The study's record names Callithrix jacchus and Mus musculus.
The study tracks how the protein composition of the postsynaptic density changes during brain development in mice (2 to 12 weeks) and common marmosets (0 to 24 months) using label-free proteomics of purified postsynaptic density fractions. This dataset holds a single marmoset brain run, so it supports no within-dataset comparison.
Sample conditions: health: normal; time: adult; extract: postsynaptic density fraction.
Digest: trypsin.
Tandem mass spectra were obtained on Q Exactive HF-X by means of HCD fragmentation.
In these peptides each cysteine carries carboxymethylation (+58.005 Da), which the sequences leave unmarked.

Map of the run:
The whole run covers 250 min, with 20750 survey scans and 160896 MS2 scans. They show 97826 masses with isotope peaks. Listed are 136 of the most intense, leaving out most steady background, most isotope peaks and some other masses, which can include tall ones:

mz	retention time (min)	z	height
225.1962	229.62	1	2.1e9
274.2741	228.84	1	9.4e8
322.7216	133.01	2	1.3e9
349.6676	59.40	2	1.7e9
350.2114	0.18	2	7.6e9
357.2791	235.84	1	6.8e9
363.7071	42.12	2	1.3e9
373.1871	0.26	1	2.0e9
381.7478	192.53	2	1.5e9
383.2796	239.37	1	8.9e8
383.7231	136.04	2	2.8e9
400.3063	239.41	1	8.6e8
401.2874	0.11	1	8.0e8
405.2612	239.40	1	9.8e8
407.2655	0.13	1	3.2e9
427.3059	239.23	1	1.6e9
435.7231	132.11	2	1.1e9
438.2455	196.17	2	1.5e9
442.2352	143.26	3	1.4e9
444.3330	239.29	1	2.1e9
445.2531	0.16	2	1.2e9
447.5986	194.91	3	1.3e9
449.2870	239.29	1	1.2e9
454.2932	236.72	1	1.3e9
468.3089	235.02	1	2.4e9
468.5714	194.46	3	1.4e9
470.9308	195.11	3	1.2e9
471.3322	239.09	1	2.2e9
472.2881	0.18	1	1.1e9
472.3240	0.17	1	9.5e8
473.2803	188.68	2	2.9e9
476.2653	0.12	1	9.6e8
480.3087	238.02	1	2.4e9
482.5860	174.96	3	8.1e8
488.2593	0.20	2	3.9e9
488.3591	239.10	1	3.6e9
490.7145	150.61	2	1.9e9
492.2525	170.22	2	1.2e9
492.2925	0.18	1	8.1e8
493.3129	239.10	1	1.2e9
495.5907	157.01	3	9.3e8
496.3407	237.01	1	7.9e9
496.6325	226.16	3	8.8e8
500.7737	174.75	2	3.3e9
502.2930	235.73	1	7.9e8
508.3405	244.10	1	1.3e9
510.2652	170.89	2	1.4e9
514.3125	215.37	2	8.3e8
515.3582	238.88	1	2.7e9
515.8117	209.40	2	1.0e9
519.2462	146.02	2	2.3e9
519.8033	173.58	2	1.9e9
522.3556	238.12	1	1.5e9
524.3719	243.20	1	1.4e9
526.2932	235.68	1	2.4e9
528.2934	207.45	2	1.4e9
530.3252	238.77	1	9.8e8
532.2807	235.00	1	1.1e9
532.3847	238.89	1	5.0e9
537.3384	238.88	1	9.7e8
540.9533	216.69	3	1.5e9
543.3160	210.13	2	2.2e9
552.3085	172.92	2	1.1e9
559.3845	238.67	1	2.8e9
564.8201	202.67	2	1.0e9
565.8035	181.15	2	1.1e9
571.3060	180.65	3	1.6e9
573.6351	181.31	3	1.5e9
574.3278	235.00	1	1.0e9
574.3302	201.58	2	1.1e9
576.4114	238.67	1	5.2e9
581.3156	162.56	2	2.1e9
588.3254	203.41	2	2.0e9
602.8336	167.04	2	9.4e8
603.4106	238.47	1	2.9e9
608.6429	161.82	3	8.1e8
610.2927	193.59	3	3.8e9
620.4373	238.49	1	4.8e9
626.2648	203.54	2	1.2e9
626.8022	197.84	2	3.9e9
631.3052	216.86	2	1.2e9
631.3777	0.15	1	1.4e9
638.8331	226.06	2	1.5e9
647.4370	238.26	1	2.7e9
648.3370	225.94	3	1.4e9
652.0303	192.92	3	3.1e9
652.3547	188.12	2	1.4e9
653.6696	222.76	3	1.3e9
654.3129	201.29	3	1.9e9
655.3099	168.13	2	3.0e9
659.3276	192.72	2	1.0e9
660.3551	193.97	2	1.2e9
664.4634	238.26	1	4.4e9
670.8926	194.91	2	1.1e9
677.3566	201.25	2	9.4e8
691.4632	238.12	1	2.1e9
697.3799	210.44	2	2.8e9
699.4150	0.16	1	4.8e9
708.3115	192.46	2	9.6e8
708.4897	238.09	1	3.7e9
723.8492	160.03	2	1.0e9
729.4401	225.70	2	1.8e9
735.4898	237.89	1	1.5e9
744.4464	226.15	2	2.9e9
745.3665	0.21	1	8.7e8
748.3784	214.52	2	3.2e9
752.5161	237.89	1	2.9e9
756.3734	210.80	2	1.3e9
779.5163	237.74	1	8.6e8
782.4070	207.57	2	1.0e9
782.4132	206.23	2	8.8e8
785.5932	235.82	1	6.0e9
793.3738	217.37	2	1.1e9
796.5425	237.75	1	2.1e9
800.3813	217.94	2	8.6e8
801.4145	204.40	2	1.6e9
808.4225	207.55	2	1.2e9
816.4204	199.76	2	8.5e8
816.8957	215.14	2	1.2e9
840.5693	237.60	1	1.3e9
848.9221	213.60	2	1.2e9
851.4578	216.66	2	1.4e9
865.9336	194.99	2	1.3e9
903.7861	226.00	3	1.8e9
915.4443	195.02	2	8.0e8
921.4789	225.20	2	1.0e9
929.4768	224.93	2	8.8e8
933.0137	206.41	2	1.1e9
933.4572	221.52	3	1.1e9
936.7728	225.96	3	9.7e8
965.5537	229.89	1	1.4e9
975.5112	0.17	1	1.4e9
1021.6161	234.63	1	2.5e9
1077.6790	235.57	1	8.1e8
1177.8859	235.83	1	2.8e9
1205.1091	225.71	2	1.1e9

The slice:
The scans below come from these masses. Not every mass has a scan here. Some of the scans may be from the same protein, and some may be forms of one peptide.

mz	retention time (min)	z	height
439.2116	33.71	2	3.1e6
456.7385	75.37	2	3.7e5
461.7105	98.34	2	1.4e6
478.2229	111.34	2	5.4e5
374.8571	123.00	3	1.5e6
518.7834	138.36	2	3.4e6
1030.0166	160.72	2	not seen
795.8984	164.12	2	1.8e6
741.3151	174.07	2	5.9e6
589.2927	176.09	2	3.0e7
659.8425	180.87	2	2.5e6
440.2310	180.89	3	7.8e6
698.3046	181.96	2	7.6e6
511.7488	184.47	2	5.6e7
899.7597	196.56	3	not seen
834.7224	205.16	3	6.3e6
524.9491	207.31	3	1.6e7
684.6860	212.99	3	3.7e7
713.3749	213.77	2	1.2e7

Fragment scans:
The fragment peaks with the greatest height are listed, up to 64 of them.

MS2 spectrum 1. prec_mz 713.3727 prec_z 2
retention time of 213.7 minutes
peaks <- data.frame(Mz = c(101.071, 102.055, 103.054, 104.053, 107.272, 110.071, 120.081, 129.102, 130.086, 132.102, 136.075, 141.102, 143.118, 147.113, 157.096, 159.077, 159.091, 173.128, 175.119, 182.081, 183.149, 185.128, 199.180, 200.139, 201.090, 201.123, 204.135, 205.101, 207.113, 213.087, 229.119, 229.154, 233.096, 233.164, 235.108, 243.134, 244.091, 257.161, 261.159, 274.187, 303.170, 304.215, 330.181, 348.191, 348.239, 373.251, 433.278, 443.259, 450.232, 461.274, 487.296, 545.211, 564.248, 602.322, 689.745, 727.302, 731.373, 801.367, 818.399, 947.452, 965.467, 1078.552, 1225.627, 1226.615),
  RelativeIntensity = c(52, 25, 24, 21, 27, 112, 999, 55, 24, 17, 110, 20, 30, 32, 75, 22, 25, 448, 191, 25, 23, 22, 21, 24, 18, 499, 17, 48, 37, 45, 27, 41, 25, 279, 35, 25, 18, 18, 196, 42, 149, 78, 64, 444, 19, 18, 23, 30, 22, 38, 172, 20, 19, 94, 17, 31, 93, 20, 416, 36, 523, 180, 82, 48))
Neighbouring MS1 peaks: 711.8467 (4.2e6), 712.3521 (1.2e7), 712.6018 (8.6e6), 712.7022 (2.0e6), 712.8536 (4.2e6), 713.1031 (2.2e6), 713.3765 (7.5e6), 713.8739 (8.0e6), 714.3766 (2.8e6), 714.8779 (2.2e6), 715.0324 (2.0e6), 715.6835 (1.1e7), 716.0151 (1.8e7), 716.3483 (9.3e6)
Peak labels:
y1 +R: 175.119
y2 +V: 274.187
y3 +V: 373.251
y4 +N: 487.296
y5 +D: 602.322
y6 +E: 731.373
y7 +S: 818.399
y8 +F: 965.467
y9 +L: 1078.552
y10 +F: 1225.627
b2 +SL: 201.123
b3 +F: 348.191
b4 +L: 461.274
y2-NH3: 257.161
y7-NH3: 801.367
y8-H2O: 947.452
b3-H2O: 330.181
b4-H2O: 443.259
a2: 173.128
a4: 433.278
FS-CO internal: 207.113
LF-CO internal: 233.164
FS internal: 235.108
LF internal: 261.159
immonium E: 102.055
immonium F: 120.081
Candidate sequences:
- SLFLFSEDNVVR | 0.99

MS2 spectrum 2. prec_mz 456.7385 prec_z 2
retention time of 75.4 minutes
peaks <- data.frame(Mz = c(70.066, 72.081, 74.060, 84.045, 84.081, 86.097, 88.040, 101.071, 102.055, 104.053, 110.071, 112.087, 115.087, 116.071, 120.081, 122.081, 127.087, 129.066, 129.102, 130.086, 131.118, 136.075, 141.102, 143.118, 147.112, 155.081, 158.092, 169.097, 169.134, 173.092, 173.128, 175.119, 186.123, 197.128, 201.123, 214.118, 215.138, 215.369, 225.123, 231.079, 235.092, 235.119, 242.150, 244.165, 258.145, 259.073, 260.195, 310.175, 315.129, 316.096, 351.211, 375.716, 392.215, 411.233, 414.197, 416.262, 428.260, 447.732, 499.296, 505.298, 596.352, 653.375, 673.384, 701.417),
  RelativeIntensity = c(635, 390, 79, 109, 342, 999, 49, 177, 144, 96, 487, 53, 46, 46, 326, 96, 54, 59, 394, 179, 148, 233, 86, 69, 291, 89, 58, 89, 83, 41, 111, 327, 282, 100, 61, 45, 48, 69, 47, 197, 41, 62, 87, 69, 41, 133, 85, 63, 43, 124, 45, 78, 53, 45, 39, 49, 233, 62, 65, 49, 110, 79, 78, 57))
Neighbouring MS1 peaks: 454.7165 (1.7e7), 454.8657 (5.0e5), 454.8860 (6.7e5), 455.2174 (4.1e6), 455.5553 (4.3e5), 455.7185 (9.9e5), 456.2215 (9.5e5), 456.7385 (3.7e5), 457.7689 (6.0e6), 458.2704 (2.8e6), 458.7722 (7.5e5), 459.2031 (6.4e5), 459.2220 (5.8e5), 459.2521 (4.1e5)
Peak labels:
y1 +R: 175.119
y4 +GAL: 416.262
b2 +HP: 235.119
y1-NH3: 158.092
p-H2O 2+: 447.732
GAL internal: 242.150
immonium P: 70.066
immonium L/I: 86.097
immonium D: 88.040
immonium H: 110.071
immonium R-NH3: 112.087
immonium F: 120.081
Candidate sequences:
- HPFDGALR | 0.90

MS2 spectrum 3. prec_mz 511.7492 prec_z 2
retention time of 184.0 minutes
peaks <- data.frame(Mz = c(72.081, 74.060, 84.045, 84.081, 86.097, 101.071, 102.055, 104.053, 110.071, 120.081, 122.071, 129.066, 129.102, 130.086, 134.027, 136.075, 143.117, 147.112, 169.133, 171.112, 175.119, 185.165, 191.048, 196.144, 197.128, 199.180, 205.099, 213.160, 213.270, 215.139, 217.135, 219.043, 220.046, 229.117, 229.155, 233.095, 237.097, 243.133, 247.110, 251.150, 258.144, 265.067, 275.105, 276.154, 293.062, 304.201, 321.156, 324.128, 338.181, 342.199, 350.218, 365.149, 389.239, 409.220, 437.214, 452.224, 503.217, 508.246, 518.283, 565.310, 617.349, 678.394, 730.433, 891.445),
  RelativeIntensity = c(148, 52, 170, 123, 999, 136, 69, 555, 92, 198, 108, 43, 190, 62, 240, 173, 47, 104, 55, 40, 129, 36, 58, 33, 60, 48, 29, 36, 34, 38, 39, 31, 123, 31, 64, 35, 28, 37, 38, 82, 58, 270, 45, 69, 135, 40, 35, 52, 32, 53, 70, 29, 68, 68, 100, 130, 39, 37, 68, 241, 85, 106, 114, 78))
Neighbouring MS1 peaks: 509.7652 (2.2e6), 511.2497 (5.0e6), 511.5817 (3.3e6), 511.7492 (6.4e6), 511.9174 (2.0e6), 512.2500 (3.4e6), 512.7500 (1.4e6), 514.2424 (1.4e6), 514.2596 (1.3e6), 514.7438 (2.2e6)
Peak labels:
y1 +K: 147.112
y2 +E: 276.154
y3 +I: 389.239
y4 +E: 518.283
y5 +V: 617.349
y6 +L: 730.433
y7 +C: 891.445
b2 +MC: 293.062
y1-H2O: 129.102
y1-NH3: 130.086
y2-H2O: 258.144
a2: 265.067
LV-CO internal: 185.165
LV internal: 213.160
EI-CO internal: 215.139
VE internal: 229.117
EI internal: 243.133
CL-CO internal: 247.110
CL internal: 275.105
LVE internal: 342.199
CLVE internal: 503.217
immonium V: 72.081
immonium E-H2O: 84.045
immonium K-NH3: 84.081
immonium L/I: 86.097
immonium E: 102.055
immonium M: 104.053
Candidate sequences:
- MCLVEIEK | 0.99

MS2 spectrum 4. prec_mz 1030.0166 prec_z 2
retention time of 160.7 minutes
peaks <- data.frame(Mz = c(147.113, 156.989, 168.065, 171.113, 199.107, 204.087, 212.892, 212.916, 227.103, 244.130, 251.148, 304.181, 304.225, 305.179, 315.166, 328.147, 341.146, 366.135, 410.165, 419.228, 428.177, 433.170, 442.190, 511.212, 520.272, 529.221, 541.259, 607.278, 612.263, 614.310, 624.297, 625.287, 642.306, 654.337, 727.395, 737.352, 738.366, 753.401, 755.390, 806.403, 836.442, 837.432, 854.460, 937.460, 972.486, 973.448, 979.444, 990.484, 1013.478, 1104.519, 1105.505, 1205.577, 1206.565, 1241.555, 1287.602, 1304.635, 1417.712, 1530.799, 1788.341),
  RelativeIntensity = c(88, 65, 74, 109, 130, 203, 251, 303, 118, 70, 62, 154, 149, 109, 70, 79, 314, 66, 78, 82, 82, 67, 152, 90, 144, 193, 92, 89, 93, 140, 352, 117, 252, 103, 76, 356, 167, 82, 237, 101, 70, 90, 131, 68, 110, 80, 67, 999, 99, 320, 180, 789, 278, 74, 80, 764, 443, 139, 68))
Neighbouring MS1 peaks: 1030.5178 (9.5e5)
Peak labels:
y1 +K: 147.113
y3 +SA: 305.179
y4 +N: 419.228
y5 +T: 520.272
y8 +GTQ: 806.403
y10 +PS: 990.484
y11 +N: 1104.519
y12 +T: 1205.577
y13 +V: 1304.635
y14 +I: 1417.712
y15 +L: 1530.799
b2 +TP: 199.107
b3 +E: 328.147
b4 +N: 442.190
b5 +S: 529.221
b6 +L: 642.306
b7 +I: 755.390
b8 +V: 854.460
y10-H2O: 972.486
y10-NH3: 973.448
y13-NH3: 1287.602
b5-H2O: 511.212
b6-H2O: 624.297
b6-NH3: 625.287
b7-NH3: 738.366
b8-H2O: 836.442
b8-NH3: 837.432
a2: 171.113
a6: 614.310
a7: 727.395
PE internal: 227.103
NSL internal: 315.166
PEN internal: 341.146
PENS internal: 428.177
PENSL internal: 541.259
Candidate sequences:
- TPENSLIVTNPSGTQTNSAK | 0.99

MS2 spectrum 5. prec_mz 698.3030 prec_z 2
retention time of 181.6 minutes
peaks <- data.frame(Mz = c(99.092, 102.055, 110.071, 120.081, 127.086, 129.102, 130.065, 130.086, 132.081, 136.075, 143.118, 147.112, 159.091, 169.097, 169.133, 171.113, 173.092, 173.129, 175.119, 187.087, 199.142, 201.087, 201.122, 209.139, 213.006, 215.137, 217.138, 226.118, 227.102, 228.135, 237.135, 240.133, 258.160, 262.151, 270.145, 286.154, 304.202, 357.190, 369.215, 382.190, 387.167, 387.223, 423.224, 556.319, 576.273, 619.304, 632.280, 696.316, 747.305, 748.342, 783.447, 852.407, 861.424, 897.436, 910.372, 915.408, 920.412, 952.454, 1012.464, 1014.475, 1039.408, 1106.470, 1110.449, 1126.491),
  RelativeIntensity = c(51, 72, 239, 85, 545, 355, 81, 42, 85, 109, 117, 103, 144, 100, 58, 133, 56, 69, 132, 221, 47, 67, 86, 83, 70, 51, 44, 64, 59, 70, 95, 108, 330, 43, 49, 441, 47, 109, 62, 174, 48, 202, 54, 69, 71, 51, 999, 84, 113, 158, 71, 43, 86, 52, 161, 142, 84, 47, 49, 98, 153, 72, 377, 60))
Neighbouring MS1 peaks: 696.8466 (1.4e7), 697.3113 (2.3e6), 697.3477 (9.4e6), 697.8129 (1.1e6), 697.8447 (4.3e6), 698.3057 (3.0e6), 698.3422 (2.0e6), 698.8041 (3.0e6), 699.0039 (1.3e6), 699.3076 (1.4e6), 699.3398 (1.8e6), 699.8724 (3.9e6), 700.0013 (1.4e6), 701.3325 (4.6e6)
Peak labels:
y1 +R: 175.119
y6: 632.280
y7 +D: 747.305
y8 +Y: 910.372
y9 +E: 1039.408
y10 +A: 1110.449
b2 +VW: 286.154
b3 +A: 357.190
a2: 258.160
PAA internal: 240.133
WAE internal: 387.167
immonium E: 102.055
immonium Y: 136.075
immonium W: 159.091
Candidate sequences:
- VWAEYDPAACGR | 0.99

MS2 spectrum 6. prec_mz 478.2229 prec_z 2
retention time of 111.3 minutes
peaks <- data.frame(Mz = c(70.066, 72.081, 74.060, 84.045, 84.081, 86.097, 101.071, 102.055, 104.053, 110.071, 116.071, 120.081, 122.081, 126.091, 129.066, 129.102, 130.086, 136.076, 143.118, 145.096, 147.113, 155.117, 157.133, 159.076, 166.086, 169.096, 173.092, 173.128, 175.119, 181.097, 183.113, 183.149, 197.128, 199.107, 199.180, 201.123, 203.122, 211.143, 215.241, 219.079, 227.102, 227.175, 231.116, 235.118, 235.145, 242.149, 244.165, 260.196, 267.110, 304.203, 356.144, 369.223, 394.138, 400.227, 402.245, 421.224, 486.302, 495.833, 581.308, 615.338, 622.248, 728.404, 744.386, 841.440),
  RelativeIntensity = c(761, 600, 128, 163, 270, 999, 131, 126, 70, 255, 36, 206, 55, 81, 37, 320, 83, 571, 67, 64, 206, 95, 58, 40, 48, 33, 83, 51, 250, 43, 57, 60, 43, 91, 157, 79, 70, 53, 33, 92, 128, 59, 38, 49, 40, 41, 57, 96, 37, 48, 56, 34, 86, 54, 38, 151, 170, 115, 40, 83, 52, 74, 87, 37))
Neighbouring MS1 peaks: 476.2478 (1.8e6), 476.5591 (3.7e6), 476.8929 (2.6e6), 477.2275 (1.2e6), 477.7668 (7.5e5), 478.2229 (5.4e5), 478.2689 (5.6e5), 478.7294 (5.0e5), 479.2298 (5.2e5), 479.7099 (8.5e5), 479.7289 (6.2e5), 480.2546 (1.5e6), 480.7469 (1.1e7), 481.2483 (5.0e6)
Peak labels: nothing assigned
Candidate sequences: not identified

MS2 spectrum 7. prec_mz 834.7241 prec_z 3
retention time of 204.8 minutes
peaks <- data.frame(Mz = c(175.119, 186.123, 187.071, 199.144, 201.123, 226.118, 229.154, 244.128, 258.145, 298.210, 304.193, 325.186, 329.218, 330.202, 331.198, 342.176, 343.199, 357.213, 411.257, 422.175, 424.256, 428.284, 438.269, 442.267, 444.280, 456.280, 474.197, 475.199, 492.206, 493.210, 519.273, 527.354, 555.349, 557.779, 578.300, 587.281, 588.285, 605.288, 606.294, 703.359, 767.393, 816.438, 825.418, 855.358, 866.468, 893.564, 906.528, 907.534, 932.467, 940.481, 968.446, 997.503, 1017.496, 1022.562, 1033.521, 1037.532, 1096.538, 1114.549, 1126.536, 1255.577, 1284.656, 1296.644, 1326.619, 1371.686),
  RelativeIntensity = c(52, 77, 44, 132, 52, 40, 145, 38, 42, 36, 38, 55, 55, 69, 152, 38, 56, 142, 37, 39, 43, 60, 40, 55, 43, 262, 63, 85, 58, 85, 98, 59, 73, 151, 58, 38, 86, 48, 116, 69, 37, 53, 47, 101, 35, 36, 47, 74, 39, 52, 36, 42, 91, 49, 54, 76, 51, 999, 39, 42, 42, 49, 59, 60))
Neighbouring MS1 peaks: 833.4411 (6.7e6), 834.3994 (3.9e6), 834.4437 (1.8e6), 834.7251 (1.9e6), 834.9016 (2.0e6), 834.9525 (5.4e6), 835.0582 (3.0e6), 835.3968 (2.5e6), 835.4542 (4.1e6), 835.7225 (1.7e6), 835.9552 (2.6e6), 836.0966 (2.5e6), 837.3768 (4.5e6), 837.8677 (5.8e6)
Peak labels:
y3 +PSK: 331.198
y4 +L: 444.280
y7 +SGD: 703.359
y9 +TQ: 932.467
y10 +T: 1033.521
Candidate sequences:
- YTDVDTGLGTDLSMTTQSGDLPSK | 0.60
Further peaks fit a co-eluting peptide: VVVSGLPPSGSWQDLK, charge 2, m/z 834.95; its peaks: b2 199.144, b3 298.210, b5 442.267, b6 555.349, y9 1017.496, y10 1114.549, y12 1284.656, y13 1371.686

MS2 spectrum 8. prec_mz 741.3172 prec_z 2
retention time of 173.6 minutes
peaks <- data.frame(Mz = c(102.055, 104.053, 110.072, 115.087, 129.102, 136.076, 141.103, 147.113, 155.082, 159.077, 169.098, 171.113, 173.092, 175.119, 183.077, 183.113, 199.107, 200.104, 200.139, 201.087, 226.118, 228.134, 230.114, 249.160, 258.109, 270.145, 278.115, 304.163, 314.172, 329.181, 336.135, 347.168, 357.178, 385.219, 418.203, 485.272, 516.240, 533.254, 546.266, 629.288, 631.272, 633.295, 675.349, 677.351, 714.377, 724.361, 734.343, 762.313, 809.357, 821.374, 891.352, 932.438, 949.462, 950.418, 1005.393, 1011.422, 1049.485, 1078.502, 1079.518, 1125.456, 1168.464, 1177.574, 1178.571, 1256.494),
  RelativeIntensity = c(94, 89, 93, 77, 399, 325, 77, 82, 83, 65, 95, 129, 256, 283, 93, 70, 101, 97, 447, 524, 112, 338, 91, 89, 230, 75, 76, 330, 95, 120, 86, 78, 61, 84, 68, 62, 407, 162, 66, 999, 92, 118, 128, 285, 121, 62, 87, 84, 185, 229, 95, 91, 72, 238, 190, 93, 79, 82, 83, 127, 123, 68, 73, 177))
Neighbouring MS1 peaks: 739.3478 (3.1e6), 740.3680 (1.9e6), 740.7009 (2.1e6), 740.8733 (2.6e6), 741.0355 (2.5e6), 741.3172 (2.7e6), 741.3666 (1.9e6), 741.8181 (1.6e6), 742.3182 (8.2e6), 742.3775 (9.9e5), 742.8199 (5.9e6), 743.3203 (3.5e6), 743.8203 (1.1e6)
Peak labels:
y1 +R: 175.119
y2 +E: 304.163
y4 +PD: 516.240
y5 +D: 631.272
y6 +M: 762.313
y7 +E: 891.352
y8 +N: 1005.393
y9 +Y: 1168.464
b2 +EA: 201.087
b3 +L: 314.172
b2-H2O: 183.077
a1: 102.055
a2: 173.092
immonium M: 104.053
immonium Y: 136.076
Candidate sequences:
- EALYNEMDPDER | 0.99

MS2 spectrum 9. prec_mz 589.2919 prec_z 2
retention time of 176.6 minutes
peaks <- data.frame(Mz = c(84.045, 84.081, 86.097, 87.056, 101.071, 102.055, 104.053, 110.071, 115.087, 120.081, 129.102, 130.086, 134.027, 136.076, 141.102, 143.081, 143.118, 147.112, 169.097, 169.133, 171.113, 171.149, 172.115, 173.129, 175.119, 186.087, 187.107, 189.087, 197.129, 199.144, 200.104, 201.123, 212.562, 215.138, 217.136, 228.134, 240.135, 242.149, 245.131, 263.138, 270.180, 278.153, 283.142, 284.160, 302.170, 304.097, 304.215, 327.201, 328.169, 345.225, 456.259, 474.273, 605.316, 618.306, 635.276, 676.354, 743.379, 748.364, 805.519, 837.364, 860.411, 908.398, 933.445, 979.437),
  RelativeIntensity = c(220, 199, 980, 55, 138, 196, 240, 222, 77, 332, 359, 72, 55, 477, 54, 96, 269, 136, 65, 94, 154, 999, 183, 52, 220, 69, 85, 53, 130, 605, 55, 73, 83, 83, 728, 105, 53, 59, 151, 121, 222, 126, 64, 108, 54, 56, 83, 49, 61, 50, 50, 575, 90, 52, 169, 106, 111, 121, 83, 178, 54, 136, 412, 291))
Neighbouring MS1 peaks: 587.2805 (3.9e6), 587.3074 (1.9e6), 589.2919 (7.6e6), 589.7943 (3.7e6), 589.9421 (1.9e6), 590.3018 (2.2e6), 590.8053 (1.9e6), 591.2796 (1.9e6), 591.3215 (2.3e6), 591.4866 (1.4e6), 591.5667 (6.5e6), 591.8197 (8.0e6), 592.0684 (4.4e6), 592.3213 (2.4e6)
Peak labels:
y1 +K: 147.112
y2 +M: 278.153
y4 +PV: 474.273
y5 +M: 605.316
y6 +A: 676.354
y7 +C: 837.364
y8 +A: 908.398
y9 +A: 979.437
b2 +VV: 199.144
b3 +A: 270.180
y1-H2O: 129.102
y1-NH3: 130.086
y4-H2O: 456.259
a2: 171.149
VAA internal: 242.149
AAC internal: 304.097
MPV internal: 328.169
immonium K-NH3: 84.081
immonium M: 104.053
Candidate sequences:
- VVAACAMPVMK | 0.99

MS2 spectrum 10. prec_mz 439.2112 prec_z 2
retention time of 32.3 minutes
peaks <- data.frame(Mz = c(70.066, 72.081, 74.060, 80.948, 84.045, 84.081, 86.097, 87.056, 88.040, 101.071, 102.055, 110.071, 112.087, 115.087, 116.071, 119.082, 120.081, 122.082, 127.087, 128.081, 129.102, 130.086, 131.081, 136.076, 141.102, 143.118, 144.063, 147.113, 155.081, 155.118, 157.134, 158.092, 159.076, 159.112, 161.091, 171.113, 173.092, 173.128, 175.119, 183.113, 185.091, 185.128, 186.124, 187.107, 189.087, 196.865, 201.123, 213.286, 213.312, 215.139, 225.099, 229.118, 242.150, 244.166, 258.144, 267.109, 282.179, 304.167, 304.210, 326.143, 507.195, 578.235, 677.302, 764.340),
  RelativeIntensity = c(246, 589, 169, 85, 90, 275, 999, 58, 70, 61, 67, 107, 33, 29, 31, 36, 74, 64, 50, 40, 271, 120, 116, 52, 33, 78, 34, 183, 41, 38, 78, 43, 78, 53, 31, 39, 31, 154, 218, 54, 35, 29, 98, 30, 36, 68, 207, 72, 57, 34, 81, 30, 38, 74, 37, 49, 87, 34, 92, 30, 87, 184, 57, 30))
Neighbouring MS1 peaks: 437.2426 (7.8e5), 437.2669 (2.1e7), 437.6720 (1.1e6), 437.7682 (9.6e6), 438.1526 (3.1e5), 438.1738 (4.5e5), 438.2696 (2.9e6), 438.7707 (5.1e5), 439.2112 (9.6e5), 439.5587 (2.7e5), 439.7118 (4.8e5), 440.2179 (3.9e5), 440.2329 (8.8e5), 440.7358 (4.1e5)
Peak labels:
y1 +R: 175.119
y4 +GNC: 507.195
y5 +A: 578.235
y6 +V: 677.302
y7 +S: 764.340
b2 +LS: 201.123
y1-NH3: 158.092
b2-H2O: 183.113
b3-H2O: 282.179
a2: 173.128
VA-CO internal: 143.118
SV-CO internal: 159.112
VA internal: 171.113
SV internal: 187.107
SVA internal: 258.144
immonium V: 72.081
immonium L/I: 86.097
immonium N: 87.056
immonium R-NH3: 112.087
Candidate sequences:
- LSVAGNCR | 0.90

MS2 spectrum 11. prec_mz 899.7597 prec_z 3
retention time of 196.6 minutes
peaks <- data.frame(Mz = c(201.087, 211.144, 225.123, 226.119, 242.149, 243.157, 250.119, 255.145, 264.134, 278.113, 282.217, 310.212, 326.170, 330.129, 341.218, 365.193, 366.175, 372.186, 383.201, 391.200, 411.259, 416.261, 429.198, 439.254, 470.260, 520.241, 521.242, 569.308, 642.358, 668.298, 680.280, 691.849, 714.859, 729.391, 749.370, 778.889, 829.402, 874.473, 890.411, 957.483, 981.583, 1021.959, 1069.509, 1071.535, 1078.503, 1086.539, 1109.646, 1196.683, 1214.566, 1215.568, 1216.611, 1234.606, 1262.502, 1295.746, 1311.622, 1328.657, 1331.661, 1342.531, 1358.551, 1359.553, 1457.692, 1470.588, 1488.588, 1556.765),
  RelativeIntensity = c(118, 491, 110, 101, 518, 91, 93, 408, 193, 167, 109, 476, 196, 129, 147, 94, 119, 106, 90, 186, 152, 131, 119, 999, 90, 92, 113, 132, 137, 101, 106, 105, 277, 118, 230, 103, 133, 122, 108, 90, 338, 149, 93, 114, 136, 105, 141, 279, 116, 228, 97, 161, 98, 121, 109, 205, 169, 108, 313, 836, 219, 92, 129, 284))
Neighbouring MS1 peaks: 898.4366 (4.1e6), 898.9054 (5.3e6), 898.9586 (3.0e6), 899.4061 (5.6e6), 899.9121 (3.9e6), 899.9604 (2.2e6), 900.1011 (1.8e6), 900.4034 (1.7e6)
Peak labels:
y4: 416.261
y12 2+: 691.849
y13 2+ +D: 749.370
y18 2+: 1021.959
y19 2+ +L: 1078.503
b2 +AE: 201.087
b3 +E: 330.129
b4 +V: 429.198
Candidate sequences:
- AEEVILAEDETDGEQRHPFDGALR | 0.90

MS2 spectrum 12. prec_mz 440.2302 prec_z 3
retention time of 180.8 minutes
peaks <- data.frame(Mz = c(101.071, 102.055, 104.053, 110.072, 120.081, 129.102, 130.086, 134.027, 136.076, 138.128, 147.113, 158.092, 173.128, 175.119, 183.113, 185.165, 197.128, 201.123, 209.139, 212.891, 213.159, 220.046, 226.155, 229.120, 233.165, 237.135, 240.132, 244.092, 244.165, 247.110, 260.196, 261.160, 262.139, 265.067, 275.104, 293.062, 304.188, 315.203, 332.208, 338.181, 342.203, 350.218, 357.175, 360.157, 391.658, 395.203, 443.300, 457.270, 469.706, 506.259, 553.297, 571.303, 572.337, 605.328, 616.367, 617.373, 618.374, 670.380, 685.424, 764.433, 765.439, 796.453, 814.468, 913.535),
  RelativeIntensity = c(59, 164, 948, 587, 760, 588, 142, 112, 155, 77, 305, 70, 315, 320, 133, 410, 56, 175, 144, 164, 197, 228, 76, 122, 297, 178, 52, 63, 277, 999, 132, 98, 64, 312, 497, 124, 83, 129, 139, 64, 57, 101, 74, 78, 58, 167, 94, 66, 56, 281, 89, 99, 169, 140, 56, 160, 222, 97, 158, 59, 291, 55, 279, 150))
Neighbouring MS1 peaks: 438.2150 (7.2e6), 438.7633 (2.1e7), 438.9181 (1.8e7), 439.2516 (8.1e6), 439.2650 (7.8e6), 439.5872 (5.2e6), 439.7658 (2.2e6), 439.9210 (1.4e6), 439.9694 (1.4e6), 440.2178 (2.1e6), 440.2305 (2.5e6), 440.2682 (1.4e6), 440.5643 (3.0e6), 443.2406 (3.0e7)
Against scan 3, this peptide measures about 296.18 Da heavier. The peaks in common include scan 3's b2 and y1. Moved by the same mass: scan 3's y2 to 572.337 (y5 here), y3 to 685.424 (y6 here), y4 to 814.468 (y7 here), y5 to 913.535 (y8 here).
Peak labels:
y1 +K: 147.113
y2 +P: 244.165
y3 +A: 315.203
y4 +K: 443.300
y5 +E: 572.337
y6 +I: 685.424
y7 +E: 814.468
y8 +V: 913.535
y8 2+: 457.270
b2 +MC: 293.062
y1-H2O: 129.102
y1-NH3: 130.086
y2-H2O: 226.155
y7-H2O: 796.453
a2: 265.067
LVE internal: 342.203
immonium E: 102.055
immonium M: 104.053
Candidate sequences:
- MCLVEIEKAPK | 0.99

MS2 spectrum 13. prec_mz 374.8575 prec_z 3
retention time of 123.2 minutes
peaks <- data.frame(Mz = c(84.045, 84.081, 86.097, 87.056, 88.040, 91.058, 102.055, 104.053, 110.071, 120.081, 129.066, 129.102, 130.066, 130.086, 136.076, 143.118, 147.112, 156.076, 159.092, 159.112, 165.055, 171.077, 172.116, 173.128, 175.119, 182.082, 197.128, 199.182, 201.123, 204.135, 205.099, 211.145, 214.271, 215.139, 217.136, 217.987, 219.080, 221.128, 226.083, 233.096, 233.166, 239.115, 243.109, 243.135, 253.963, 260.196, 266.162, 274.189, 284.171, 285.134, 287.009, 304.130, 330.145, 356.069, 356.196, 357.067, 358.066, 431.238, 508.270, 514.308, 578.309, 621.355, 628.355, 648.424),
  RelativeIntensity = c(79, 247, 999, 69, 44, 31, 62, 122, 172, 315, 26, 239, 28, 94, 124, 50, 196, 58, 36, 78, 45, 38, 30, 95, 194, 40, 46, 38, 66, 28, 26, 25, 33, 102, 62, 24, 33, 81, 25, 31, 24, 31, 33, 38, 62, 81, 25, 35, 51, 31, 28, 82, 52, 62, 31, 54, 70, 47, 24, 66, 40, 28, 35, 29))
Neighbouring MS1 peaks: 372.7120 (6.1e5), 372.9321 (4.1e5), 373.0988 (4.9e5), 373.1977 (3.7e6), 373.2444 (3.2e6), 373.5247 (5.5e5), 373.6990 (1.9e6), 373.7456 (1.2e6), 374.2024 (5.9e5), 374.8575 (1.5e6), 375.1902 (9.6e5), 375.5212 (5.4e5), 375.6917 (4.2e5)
Peak labels:
y1 +K: 147.112
y2 +H: 284.171
y3 +F: 431.238
y4 +F: 578.309
b2 +LE: 243.135
y1-H2O: 129.102
y1-NH3: 130.086
y2-H2O: 266.162
a2: 215.139
immonium E-H2O: 84.045
immonium K-NH3: 84.081
immonium L/I: 86.097
immonium N: 87.056
immonium E: 102.055
immonium H: 110.071
immonium F: 120.081
Candidate sequences:
- LENSTFFHK | 0.99

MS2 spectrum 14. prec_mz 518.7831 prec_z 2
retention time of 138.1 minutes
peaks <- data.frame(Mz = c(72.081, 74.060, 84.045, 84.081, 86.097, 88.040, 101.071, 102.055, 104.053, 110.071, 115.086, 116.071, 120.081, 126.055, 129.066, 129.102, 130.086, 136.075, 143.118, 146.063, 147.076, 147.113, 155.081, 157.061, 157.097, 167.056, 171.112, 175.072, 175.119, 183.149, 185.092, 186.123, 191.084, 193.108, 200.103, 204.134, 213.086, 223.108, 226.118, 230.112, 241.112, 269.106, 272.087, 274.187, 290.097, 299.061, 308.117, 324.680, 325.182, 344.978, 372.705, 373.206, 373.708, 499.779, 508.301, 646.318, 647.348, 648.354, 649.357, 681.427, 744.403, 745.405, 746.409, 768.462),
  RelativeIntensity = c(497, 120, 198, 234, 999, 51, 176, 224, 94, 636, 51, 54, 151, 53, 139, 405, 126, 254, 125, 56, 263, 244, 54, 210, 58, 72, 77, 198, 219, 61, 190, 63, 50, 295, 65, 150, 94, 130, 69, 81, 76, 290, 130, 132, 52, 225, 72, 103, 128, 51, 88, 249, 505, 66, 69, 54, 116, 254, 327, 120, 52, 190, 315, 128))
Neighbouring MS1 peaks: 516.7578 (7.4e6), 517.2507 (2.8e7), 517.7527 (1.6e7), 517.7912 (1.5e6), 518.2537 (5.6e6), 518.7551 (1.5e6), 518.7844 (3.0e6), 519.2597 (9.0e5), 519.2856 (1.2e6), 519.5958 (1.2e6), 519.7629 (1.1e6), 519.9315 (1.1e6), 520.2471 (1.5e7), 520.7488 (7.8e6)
Peak labels:
y1 +K: 147.113
y2 +G: 204.134
y7: 681.427
y8 +S: 768.462
b2 +HM: 269.106
y1-H2O: 129.102
y1-NH3: 130.086
y2-H2O: 186.123
a2: 241.112
immonium K-NH3: 84.081
immonium L/I: 86.097
immonium M: 104.053
immonium H: 110.071
Candidate sequences:
- HMSPPLGLGK | 0.90

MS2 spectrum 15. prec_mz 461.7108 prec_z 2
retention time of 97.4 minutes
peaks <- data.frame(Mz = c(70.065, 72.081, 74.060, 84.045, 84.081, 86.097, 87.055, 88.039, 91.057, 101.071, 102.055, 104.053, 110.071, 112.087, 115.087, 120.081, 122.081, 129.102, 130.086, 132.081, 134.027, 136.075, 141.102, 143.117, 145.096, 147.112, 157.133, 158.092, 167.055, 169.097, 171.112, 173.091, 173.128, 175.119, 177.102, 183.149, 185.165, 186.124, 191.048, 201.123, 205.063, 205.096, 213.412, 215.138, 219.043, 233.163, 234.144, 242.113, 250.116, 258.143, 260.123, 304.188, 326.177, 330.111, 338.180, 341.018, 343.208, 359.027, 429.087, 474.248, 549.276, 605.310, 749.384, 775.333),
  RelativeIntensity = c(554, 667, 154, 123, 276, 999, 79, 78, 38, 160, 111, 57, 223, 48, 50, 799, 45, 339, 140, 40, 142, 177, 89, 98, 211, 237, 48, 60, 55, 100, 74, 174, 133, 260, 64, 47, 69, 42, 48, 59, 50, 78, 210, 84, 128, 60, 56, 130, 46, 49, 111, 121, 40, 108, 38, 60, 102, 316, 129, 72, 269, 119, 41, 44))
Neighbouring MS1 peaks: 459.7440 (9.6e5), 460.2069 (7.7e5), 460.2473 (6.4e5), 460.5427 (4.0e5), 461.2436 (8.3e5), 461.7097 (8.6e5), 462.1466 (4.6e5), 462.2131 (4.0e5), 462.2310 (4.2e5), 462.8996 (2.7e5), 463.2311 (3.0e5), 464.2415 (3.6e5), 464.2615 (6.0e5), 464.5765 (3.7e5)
Peak labels:
y1 +R: 175.119
y3 +PA: 343.208
y4 +M: 474.248
y7 +GDE: 775.333
b2 +FG: 205.096
y1-NH3: 158.092
y3-NH3: 326.177
a2: 177.102
immonium P: 70.065
immonium E-H2O: 84.045
immonium D: 88.039
immonium E: 102.055
immonium M: 104.053
immonium R-NH3: 112.087
immonium F: 120.081
Candidate sequences:
- FGDEMPAR | 0.75

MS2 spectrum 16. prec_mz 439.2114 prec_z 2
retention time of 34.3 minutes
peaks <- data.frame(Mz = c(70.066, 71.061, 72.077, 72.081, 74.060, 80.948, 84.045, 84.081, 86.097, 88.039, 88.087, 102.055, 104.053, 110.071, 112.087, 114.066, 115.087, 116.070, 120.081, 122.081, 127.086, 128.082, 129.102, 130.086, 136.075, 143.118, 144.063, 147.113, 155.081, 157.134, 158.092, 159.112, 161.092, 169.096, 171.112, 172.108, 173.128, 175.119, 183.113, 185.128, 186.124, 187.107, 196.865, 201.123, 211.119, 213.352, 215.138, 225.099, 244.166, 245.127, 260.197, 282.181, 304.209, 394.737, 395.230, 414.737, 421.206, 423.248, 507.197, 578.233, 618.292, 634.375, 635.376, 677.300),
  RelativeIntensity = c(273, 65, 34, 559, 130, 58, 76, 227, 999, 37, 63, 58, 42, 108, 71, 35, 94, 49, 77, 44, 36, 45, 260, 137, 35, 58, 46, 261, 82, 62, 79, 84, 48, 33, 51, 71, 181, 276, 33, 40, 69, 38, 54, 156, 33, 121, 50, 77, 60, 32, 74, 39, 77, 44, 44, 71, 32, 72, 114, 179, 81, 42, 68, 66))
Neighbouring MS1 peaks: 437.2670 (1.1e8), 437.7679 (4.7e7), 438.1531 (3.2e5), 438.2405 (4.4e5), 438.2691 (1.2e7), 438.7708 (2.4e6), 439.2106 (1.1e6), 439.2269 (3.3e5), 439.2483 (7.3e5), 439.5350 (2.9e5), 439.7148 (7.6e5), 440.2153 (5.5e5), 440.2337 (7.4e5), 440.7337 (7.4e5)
The same precursor as scan 10, but 2 min later. The peaks in common include scan 10's b2, y1, y4, y5 and y6.
Peak labels:
y1 +R: 175.119
y4 +GNC: 507.197
y5 +A: 578.233
y6 +V: 677.300
b2 +LS: 201.123
y1-NH3: 158.092
b2-H2O: 183.113
b3-H2O: 282.181
a2: 173.128
immonium V: 72.081
immonium L/I: 86.097
immonium R-NH3: 112.087
Candidate sequences:
- LSVAGNCR | 0.90

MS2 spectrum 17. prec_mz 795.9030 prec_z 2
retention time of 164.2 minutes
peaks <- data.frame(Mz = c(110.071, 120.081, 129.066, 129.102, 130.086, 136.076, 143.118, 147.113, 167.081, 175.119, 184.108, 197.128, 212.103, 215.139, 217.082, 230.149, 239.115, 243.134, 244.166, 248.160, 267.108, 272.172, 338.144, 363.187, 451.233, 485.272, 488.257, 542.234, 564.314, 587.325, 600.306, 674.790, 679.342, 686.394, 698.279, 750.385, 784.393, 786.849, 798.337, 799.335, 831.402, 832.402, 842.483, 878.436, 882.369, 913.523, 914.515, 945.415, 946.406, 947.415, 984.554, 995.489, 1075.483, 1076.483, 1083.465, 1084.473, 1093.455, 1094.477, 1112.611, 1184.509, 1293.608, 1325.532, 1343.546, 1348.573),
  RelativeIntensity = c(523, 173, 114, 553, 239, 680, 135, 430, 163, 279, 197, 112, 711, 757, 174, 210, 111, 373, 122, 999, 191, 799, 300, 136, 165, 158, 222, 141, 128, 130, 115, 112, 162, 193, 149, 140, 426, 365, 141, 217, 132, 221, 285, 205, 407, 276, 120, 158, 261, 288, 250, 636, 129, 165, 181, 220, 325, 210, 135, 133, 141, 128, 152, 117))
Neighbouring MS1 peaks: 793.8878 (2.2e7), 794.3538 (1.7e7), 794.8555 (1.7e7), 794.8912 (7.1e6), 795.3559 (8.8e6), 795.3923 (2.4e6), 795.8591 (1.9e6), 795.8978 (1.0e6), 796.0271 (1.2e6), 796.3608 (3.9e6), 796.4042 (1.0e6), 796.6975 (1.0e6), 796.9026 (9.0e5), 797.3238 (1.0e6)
Peak labels:
y1 +R: 175.119
y6: 488.257
y7 +V: 587.325
y8 +V: 686.394
y10 +GV: 842.483
y11 +A: 913.523
y12 +A: 984.554
y14 +GA: 1112.611
immonium Y: 136.076
Candidate sequences:
- YGGGGSGAAAGVVVGAAGGR | 0.90

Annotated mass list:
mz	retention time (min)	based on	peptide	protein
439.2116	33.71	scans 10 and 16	LSVAGNCR	NDUFS1
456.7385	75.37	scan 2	HPFDGALR	CACNA1A
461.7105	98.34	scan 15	FGDEMPAR (uncertain)	CACNA1A, if the peptide is right
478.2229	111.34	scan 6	not assigned	-
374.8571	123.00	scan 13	LENSTFFHK	CACNA1A
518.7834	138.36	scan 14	HMSPPLGLGK	CACNA1A
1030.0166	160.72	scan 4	TPENSLIVTNPSGTQTNSAK	CACNA1A
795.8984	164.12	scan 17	YGGGGSGAAAGVVVGAAGGR	CACNA1A
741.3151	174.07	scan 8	EALYNEMDPDER	CACNA1A
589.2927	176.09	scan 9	VVAACAMPVMK	NDUFS1
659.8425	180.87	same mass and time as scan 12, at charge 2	MCLVEIEKAPK	NDUFS1
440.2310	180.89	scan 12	MCLVEIEKAPK	NDUFS1
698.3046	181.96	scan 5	VWAEYDPAACGR	a variant or close relative of CACNA1A
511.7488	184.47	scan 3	MCLVEIEK	NDUFS1
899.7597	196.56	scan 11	AEEVILAEDETDGEQRHPFDGALR	CACNA1A
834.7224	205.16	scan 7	YTDVDTGLGTDLSMTTQSGDLPSK (uncertain)	CACNA1A, if the peptide is right
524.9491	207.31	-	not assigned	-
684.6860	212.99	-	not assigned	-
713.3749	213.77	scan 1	SLFLFSEDNVVR	CACNA1A

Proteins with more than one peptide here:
- Scans 1, 2, 4, 5, 8, 11, 13, 14 and 17: 9 peptides of Voltage-dependent P/Q-type calcium channel subunit alpha (CACNA1A, F7HU80) or of its close relatives. Scans 7 and 15 may belong here too.
- Scans 3, 9, 10, 12 and 16: 4 peptides of NADH-ubiquinone oxidoreductase 75 kDa subunit, mitochondrial (NDUFS1, A0A5F4VS03). These scans cover residues 83-112 of its 741 residues.